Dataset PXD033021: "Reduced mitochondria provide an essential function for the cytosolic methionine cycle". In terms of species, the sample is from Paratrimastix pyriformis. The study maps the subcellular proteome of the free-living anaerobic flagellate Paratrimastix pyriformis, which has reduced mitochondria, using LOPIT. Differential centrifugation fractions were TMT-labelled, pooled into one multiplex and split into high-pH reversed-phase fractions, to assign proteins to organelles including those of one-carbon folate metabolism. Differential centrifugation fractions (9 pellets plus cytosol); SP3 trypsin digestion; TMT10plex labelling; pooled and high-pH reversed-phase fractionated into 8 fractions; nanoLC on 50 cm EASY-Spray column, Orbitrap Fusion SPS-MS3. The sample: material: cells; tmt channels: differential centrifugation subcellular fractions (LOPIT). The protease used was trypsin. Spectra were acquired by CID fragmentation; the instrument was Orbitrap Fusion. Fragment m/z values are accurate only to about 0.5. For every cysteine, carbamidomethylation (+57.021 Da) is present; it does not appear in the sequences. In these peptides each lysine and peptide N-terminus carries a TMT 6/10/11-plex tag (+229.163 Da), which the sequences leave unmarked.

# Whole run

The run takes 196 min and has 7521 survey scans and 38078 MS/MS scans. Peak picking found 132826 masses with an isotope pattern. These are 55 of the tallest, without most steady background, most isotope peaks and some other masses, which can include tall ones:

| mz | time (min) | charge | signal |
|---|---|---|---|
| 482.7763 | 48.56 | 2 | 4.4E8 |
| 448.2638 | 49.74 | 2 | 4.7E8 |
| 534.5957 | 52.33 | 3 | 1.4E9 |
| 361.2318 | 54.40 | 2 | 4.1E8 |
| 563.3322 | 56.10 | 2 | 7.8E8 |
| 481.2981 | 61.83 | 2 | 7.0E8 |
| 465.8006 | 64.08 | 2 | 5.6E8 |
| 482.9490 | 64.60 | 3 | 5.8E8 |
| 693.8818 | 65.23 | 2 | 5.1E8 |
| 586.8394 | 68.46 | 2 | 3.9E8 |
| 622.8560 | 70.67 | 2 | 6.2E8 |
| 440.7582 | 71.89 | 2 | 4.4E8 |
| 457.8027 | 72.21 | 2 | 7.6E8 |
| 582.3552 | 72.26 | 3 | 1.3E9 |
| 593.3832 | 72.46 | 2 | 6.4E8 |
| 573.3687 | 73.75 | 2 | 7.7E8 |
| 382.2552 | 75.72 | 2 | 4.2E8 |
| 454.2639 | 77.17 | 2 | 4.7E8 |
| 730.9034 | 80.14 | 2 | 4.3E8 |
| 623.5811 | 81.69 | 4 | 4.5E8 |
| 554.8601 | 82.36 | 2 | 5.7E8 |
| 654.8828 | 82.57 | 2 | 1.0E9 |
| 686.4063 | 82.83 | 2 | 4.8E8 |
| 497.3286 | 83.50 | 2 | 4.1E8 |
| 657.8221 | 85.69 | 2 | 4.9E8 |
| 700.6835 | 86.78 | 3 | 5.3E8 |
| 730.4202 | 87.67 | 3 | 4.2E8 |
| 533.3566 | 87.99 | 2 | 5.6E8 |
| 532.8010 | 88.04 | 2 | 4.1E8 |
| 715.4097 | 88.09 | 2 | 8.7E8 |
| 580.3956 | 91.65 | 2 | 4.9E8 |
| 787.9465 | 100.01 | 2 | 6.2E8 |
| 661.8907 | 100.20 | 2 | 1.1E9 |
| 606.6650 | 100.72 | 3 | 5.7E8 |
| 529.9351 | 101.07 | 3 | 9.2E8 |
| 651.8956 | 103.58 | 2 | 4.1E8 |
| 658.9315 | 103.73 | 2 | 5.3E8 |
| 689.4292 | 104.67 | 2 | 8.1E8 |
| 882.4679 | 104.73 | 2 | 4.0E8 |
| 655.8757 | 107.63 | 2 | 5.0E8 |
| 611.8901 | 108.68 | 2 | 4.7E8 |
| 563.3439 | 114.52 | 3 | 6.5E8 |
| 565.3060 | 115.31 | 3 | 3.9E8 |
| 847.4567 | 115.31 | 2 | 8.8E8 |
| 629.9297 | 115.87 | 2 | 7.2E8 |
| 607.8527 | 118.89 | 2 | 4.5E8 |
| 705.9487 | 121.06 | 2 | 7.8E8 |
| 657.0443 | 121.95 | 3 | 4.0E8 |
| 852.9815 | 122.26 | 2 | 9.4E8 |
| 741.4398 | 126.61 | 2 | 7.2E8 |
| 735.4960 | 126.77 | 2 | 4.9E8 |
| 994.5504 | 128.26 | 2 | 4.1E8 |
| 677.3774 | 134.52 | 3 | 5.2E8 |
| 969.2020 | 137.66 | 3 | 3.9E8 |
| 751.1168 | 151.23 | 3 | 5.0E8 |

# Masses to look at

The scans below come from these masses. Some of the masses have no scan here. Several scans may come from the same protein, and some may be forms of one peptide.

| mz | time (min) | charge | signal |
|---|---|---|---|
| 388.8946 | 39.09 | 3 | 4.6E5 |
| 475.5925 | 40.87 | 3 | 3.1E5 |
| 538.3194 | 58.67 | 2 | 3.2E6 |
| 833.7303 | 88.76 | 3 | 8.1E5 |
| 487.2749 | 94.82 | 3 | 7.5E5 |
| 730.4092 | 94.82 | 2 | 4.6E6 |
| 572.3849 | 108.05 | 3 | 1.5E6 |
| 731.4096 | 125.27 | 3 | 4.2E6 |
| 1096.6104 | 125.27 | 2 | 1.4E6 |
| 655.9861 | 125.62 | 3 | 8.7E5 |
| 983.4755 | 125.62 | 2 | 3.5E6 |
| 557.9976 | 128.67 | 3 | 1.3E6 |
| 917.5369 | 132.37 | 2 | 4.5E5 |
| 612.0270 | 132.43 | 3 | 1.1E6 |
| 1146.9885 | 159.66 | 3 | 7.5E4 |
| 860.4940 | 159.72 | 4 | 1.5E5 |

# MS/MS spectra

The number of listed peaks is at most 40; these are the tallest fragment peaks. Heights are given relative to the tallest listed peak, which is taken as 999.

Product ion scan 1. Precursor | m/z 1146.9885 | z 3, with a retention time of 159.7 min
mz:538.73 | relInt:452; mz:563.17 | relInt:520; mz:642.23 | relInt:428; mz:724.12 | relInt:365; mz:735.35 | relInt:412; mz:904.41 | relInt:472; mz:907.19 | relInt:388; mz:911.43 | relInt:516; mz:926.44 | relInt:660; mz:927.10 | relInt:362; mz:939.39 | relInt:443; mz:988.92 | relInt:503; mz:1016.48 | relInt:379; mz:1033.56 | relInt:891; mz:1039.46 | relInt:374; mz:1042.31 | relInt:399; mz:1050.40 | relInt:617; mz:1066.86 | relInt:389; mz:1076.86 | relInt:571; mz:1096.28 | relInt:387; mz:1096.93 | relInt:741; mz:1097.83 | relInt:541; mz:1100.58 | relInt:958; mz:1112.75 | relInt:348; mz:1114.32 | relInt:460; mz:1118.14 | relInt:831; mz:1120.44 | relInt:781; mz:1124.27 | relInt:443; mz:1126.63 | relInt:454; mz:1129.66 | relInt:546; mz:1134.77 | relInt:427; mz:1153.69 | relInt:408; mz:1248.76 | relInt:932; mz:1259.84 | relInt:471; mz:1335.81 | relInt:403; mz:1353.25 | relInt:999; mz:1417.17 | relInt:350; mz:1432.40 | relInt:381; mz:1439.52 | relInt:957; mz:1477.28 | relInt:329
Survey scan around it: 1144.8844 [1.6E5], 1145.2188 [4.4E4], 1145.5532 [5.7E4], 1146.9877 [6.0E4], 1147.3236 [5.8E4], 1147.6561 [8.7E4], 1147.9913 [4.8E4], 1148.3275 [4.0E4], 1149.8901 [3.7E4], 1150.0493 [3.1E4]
Candidates: {"AFDGDSTPIDLPEPAIIKPVALWTGK": "fairly confident"}
Peaks accounted for:
563.17 b3
735.35 b5
904.41 y6
926.44 y13++
1039.46 y15++
1096.28 y16++
1100.58 y8
1153.69 y17++
1353.25 y21++

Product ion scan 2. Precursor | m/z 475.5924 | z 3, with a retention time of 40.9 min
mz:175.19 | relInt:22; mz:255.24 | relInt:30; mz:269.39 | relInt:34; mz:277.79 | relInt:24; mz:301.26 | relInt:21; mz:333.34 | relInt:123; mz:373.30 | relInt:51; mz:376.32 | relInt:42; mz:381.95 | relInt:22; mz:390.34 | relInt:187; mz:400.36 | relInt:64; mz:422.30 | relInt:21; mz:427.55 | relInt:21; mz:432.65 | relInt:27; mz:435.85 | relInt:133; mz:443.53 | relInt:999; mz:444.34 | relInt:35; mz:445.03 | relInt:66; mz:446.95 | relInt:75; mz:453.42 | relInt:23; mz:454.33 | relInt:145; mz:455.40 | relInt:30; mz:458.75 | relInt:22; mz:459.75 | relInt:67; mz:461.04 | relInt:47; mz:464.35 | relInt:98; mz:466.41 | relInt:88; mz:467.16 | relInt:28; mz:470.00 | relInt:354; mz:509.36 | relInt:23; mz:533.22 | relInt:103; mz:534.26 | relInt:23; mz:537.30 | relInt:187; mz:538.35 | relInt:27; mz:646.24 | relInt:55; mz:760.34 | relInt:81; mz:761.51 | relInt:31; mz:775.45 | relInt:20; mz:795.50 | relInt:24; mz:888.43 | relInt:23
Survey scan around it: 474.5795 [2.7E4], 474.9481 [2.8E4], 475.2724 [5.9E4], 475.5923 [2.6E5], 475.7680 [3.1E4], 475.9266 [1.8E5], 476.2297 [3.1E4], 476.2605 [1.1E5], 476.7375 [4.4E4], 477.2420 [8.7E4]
Candidates: {"AVHQNLCTPR": "confident"}
Peaks accounted for:
175.19 y1
301.26 b1
333.34 b4++
373.30 y3
390.34 b5++
400.36 b2
435.85 y7-H2O++
446.95 b6++
470.00 precursor-H2O+++
509.36 a3
533.22 y4
534.26 y4 isotope
537.30 b3
538.35 b3 isotope
646.24 y5
760.34 y6
761.51 y6 isotope
888.43 y7

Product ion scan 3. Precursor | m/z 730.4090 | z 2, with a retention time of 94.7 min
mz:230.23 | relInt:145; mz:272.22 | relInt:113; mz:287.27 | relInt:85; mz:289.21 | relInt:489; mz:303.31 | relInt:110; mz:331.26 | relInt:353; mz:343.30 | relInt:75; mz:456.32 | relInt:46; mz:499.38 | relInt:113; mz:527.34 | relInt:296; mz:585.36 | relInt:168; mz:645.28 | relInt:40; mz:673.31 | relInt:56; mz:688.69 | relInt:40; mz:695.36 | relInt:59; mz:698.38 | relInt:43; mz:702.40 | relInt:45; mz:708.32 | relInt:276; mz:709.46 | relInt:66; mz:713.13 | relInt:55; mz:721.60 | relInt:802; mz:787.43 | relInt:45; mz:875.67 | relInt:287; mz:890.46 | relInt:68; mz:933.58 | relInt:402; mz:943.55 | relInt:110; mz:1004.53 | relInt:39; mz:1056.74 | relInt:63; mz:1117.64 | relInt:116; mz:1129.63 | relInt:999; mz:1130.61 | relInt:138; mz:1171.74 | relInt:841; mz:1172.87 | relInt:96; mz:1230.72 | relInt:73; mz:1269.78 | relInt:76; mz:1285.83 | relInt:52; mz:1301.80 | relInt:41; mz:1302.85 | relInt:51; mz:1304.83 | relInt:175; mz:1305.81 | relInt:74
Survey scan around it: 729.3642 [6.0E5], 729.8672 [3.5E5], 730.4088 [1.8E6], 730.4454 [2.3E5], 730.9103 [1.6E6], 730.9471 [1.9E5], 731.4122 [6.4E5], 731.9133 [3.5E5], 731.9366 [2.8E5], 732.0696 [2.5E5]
Candidates: {"TPVPYGVLDNR": "confident"}
Peaks accounted for:
272.22 y2-NH3
289.21 y2
303.31 a1
331.26 b1
499.38 a3
527.34 b3
673.31 y6
721.60 precursor-H2O++
787.43 b5
933.58 y8
943.55 b7
1056.74 b8
1129.63 y10
1130.61 y10 isotope
1171.74 b9
1172.87 b9 isotope
1285.83 b10

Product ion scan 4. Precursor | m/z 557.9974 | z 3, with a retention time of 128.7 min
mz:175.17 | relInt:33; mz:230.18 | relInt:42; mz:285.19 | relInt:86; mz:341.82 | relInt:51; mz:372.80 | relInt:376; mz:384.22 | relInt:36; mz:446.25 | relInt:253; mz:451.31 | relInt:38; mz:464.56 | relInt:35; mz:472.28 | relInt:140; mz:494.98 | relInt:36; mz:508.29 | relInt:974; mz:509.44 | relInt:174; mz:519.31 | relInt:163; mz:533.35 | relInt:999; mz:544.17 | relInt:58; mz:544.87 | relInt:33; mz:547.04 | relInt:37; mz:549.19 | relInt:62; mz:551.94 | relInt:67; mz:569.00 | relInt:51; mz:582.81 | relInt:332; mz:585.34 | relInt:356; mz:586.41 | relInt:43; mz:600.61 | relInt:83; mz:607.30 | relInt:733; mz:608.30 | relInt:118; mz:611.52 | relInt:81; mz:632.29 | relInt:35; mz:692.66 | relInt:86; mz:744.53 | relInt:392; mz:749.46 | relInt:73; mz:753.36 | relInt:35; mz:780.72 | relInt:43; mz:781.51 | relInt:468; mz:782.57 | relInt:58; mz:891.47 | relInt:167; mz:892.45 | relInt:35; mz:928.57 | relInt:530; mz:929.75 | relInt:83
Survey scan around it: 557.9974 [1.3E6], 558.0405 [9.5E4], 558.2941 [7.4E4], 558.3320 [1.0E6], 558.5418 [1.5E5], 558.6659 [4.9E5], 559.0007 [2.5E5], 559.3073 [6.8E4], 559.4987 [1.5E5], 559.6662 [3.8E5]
Candidates: {"LELPVFHVGYLR": "confident"}
Peaks accounted for:
175.17 y1
372.80 y6++
446.25 y7++
451.31 y3
472.28 b2
508.29 y4
509.44 y4 isotope
533.35 b7++
544.17 y9++
551.94 precursor-H2O+++
582.81 b8++
585.34 b3
586.41 b3 isotope
600.61 y10++
607.30 y5
608.30 y5 isotope
611.52 b9++
692.66 b10++
744.53 y6
749.46 b11++
781.51 b5
782.57 b5 isotope
891.47 y7
892.45 y7 isotope
928.57 b6
929.75 b6 isotope

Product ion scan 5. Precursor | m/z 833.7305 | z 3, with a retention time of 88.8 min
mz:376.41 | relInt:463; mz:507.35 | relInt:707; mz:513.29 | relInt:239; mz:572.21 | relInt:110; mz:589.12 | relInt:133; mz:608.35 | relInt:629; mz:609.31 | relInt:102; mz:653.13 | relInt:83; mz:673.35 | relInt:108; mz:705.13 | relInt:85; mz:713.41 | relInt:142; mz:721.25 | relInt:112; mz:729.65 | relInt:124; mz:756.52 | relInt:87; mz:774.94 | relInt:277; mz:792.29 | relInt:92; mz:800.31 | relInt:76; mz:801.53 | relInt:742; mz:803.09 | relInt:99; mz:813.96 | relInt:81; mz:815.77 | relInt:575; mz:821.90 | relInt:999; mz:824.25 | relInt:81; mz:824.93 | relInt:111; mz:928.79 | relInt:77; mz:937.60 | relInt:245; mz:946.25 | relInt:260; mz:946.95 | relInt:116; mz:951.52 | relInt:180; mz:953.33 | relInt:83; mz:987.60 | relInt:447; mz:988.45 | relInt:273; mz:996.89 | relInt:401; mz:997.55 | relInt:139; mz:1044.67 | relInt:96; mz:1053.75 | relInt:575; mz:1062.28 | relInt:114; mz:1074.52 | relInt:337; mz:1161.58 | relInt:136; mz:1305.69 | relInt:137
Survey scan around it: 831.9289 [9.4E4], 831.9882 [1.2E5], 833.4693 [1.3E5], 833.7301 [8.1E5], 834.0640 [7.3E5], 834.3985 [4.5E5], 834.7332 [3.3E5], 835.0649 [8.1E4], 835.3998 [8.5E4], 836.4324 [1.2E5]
Candidates: {"PSVCQDASSGSNEDDLTMK": "confident"}
Peaks accounted for:
376.41 y1
507.35 y2
513.29 b3
572.21 b9-H2O++
608.35 y3
609.31 y3 isotope
653.13 b11++
673.35 b4
713.41 y11++
721.25 y4
774.94 b13++
792.29 y13++
801.53 b5
937.60 b16-H2O++
946.25 b16++
951.52 y6
987.60 b7
988.45 b7 isotope
996.89 b17++
1053.75 b18-H2O++
1074.52 b8
1161.58 b9
1305.69 b11

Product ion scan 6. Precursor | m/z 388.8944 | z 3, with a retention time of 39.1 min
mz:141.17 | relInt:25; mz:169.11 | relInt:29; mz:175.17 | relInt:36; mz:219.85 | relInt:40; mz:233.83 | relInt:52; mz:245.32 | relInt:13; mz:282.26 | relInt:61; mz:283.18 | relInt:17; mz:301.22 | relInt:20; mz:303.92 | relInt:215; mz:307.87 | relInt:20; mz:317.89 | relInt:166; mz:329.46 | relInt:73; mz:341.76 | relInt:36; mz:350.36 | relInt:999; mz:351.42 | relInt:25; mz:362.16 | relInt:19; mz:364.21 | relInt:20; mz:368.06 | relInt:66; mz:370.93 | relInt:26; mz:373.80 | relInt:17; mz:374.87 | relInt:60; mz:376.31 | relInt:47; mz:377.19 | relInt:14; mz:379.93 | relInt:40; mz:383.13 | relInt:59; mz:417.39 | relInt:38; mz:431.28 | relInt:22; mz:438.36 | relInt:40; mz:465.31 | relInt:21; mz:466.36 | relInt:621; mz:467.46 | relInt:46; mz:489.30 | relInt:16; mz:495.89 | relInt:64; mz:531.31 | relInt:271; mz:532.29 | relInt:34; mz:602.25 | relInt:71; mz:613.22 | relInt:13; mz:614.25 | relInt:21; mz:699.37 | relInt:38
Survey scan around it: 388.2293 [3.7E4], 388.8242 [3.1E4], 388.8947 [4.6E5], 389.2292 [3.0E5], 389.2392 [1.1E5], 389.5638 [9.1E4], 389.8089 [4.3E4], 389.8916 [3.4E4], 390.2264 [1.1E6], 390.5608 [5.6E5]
Candidates: {"VHPANIER": "confident"}
Peaks accounted for:
175.17 y1
301.22 a1
303.92 y2
317.89 b4++
329.46 b1
350.36 y6++
374.87 b5++
417.39 y3
431.28 b6++
438.36 a2
466.36 b2
467.46 b2 isotope
495.89 b7++
531.31 y4
532.29 y4 isotope
602.25 y5
699.37 y6

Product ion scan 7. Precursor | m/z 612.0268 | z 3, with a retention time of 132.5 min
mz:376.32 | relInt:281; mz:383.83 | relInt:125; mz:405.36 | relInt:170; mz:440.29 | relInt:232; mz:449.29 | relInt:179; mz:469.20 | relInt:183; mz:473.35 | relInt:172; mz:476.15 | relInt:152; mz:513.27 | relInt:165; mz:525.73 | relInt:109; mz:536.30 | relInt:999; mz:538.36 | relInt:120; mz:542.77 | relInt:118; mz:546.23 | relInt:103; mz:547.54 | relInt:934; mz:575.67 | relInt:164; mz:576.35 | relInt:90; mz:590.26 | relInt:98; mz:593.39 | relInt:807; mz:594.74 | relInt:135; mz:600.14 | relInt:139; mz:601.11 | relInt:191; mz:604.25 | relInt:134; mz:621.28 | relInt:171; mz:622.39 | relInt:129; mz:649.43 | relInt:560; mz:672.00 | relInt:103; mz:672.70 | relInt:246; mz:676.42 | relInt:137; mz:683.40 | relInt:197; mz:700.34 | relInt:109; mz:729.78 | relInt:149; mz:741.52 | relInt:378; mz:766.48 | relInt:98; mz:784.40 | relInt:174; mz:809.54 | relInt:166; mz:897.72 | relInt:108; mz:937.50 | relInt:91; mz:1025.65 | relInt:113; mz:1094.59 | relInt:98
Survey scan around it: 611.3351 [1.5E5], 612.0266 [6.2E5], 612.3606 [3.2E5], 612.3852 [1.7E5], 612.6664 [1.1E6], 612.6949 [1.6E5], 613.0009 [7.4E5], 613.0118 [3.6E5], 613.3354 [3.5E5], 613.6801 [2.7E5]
Candidates: {"NILITLQCICK": "confident"}
Peaks accounted for:
376.32 y1
383.83 b5-H2O++
405.36 y4++
440.29 b2-NH3 or b6-H2O++
449.29 b6++
469.20 y5++
513.27 b7++
525.73 y6++
536.30 y2
576.35 y7++
593.39 b8++
649.43 y3
683.40 b4
729.78 b10++
766.48 b5-H2O
784.40 b5
809.54 y4
897.72 b6
937.50 y5
1025.65 b7

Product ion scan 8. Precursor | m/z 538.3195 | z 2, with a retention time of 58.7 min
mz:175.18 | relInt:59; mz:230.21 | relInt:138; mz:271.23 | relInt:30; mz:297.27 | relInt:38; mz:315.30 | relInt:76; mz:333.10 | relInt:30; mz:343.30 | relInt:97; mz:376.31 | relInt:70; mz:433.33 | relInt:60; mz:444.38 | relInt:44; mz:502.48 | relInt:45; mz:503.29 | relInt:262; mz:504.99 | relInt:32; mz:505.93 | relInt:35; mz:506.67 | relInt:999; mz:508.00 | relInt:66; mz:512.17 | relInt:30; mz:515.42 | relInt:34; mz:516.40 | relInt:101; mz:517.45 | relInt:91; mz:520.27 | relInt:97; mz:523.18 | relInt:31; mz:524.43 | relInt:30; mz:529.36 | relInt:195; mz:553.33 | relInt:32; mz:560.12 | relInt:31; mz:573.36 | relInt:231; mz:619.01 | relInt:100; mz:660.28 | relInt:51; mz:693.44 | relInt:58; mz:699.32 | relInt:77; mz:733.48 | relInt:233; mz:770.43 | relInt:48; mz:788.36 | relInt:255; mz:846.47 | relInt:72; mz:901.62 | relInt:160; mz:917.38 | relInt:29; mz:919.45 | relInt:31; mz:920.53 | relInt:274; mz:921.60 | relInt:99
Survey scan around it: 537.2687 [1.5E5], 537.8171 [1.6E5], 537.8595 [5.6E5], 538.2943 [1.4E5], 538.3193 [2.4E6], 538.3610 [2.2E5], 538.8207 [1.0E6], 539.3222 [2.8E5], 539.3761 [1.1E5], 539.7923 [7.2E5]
Candidates: {"ITESQLR": "confident"}
Peaks accounted for:
175.18 y1
271.23 y2-NH3
315.30 a1
343.30 b1
444.38 b2
503.29 y4
529.36 precursor-H2O++
573.36 b3
660.28 b4
733.48 y6
770.43 b5-H2O
788.36 b5
901.62 b6

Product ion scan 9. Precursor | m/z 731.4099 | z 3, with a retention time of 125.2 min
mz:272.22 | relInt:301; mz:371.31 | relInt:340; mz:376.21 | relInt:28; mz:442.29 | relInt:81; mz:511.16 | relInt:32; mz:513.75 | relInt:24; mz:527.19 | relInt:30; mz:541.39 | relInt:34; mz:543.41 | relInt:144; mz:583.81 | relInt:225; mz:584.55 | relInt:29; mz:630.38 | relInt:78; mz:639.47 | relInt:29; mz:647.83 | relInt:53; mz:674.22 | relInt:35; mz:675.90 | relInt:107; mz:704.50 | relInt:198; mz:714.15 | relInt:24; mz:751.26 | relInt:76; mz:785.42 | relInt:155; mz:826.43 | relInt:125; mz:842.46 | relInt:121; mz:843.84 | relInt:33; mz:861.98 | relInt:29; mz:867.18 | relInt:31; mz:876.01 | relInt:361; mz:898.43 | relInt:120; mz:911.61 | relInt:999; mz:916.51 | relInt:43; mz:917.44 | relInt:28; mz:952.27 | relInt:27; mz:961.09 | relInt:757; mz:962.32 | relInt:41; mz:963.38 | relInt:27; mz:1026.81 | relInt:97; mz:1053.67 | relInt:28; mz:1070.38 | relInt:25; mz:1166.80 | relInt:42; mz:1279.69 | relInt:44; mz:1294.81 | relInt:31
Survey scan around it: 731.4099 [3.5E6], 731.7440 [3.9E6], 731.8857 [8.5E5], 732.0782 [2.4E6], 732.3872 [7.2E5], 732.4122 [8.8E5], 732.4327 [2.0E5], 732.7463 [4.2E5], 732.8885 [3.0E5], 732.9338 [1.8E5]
Candidates: {"TVISPDPNLQIDEVAVPR": "confident"}
Peaks accounted for:
272.22 y2
371.31 y3
442.29 y4
513.75 y9++
541.39 y5
543.41 b3
583.81 b9++
630.38 b4
647.83 b10++
675.90 y12++
704.50 b11++
785.42 y7
826.43 b13++
842.46 b6
867.18 b14-H2O++
876.01 b14++
898.43 y8
911.61 b15++
952.27 b16-H2O++
961.09 b16++
1053.67 b8
1166.80 b9
1294.81 b10

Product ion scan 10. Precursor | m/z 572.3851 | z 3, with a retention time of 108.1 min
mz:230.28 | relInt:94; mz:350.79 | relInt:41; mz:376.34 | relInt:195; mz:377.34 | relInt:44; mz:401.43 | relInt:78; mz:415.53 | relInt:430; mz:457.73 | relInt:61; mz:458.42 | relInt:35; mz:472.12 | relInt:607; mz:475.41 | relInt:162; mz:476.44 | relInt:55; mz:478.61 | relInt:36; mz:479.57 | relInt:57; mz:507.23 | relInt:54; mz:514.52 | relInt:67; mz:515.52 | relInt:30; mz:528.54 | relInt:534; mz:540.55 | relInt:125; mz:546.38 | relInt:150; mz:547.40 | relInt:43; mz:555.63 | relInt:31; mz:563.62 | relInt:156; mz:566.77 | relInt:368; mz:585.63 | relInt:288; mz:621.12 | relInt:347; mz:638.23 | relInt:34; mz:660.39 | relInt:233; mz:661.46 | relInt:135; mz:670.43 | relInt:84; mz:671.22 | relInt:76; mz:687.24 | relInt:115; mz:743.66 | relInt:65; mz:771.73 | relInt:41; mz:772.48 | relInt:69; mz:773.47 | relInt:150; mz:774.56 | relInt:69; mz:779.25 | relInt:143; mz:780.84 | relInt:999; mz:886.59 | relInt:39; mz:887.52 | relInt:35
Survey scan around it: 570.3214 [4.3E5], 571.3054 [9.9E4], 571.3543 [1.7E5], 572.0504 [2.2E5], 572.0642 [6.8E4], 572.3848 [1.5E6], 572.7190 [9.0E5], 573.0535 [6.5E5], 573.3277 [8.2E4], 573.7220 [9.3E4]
Candidates: {"IKEIINAVK": "confident"}
Peaks accounted for:
350.79 b2++
376.34 y1
377.34 y1 isotope
415.53 b3++
472.12 b4++
475.41 y2
476.44 y2 isotope
528.54 b5++
546.38 y3
547.40 y3 isotope
566.77 precursor-H2O+++
585.63 b6++
621.12 b7++
660.39 y4
670.43 b8++
687.24 y8++
773.47 y5
774.56 y5 isotope
886.59 y6

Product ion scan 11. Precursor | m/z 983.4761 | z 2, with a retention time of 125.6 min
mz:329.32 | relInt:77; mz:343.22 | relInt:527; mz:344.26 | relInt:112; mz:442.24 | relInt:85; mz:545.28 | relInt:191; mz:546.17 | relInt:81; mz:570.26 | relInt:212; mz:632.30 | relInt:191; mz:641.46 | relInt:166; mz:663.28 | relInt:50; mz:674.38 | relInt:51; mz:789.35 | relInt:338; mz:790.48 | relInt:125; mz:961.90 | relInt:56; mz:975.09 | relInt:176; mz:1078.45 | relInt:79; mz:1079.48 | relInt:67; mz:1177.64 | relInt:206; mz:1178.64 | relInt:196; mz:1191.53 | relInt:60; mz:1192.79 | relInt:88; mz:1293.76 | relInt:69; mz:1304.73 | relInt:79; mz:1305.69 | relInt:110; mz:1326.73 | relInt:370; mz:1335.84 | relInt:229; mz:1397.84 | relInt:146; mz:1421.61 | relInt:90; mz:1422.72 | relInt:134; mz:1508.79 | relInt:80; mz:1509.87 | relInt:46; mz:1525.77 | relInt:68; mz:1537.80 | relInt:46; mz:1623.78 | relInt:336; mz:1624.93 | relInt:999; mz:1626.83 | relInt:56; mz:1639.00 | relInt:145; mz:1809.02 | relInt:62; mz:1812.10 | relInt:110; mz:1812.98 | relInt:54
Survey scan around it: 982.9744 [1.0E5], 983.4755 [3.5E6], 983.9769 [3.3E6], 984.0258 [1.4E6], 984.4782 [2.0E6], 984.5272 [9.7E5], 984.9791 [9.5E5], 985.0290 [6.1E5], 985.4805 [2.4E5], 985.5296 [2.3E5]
Candidates: {"ISDEDCELLGFDPAR": "confident"}
Peaks accounted for:
343.22 y3 or b1
545.28 b3
546.17 b3 isotope
674.38 b4
789.35 b5
790.48 b5 isotope
1078.45 b7
1079.48 b7 isotope
1177.64 y10
1191.53 b8
1304.73 b9
1421.61 y12
1508.79 b11
1509.87 b11 isotope
1623.78 y14 or b12

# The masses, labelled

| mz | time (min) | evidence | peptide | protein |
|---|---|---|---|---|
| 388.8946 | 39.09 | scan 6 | VHPANIER | DNA-directed RNA polymerase subunit (A0ABQ8UWU1) |
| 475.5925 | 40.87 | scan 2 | AVHQNLCTPR | DNA-directed RNA polymerase subunit (A0ABQ8UWU1) |
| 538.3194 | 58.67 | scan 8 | ITESQLR | DNA-directed RNA polymerase subunit (A0ABQ8UWU1) |
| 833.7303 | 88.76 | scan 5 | PSVCQDASSGSNEDDLTMK | DNA-directed RNA polymerase subunit (A0ABQ8UWU1) |
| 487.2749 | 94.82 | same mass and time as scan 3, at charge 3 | TPVPYGVLDNR | DNA-directed RNA polymerase subunit (A0ABQ8UWU1) |
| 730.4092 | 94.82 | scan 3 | TPVPYGVLDNR | DNA-directed RNA polymerase subunit (A0ABQ8UWU1) |
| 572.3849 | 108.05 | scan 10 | IKEIINAVK | DNA-directed RNA polymerase subunit (A0ABQ8UWU1) |
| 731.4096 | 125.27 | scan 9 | TVISPDPNLQIDEVAVPR | DNA-directed RNA polymerase subunit (A0ABQ8UWU1) |
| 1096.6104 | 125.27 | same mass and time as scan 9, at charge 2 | TVISPDPNLQIDEVAVPR | DNA-directed RNA polymerase subunit (A0ABQ8UWU1) |
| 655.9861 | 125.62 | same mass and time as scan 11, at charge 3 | ISDEDCELLGFDPAR | DNA-directed RNA polymerase subunit (A0ABQ8UWU1) |
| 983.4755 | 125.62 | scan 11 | ISDEDCELLGFDPAR | DNA-directed RNA polymerase subunit (A0ABQ8UWU1) |
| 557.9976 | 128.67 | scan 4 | LELPVFHVGYLR | DNA-directed RNA polymerase subunit (A0ABQ8UWU1) |
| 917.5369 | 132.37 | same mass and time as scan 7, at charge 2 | NILITLQCICK | DNA-directed RNA polymerase subunit (A0ABQ8UWU1) |
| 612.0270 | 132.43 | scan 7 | NILITLQCICK | DNA-directed RNA polymerase subunit (A0ABQ8UWU1) |
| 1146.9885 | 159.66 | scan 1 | AFDGDSTPIDLPEPAIIKPVALWTGK | DNA-directed RNA polymerase subunit (A0ABQ8UWU1) |
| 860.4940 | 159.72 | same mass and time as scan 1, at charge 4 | AFDGDSTPIDLPEPAIIKPVALWTGK | DNA-directed RNA polymerase subunit (A0ABQ8UWU1) |

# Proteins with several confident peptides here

- Scans 1, 2, 3, 4, 5, 6, 7, 8, 9, 10 and 11: 11 peptides of DNA-directed RNA polymerase subunit (PAPYR_1199, A0ABQ8UWU1). These scans cover residues 42-52, 81-103, 220-234, 254-272, 357-374, 386-393, 513-522, 560-585, 1064-1070 and 1128-1136 of its 1470 residues.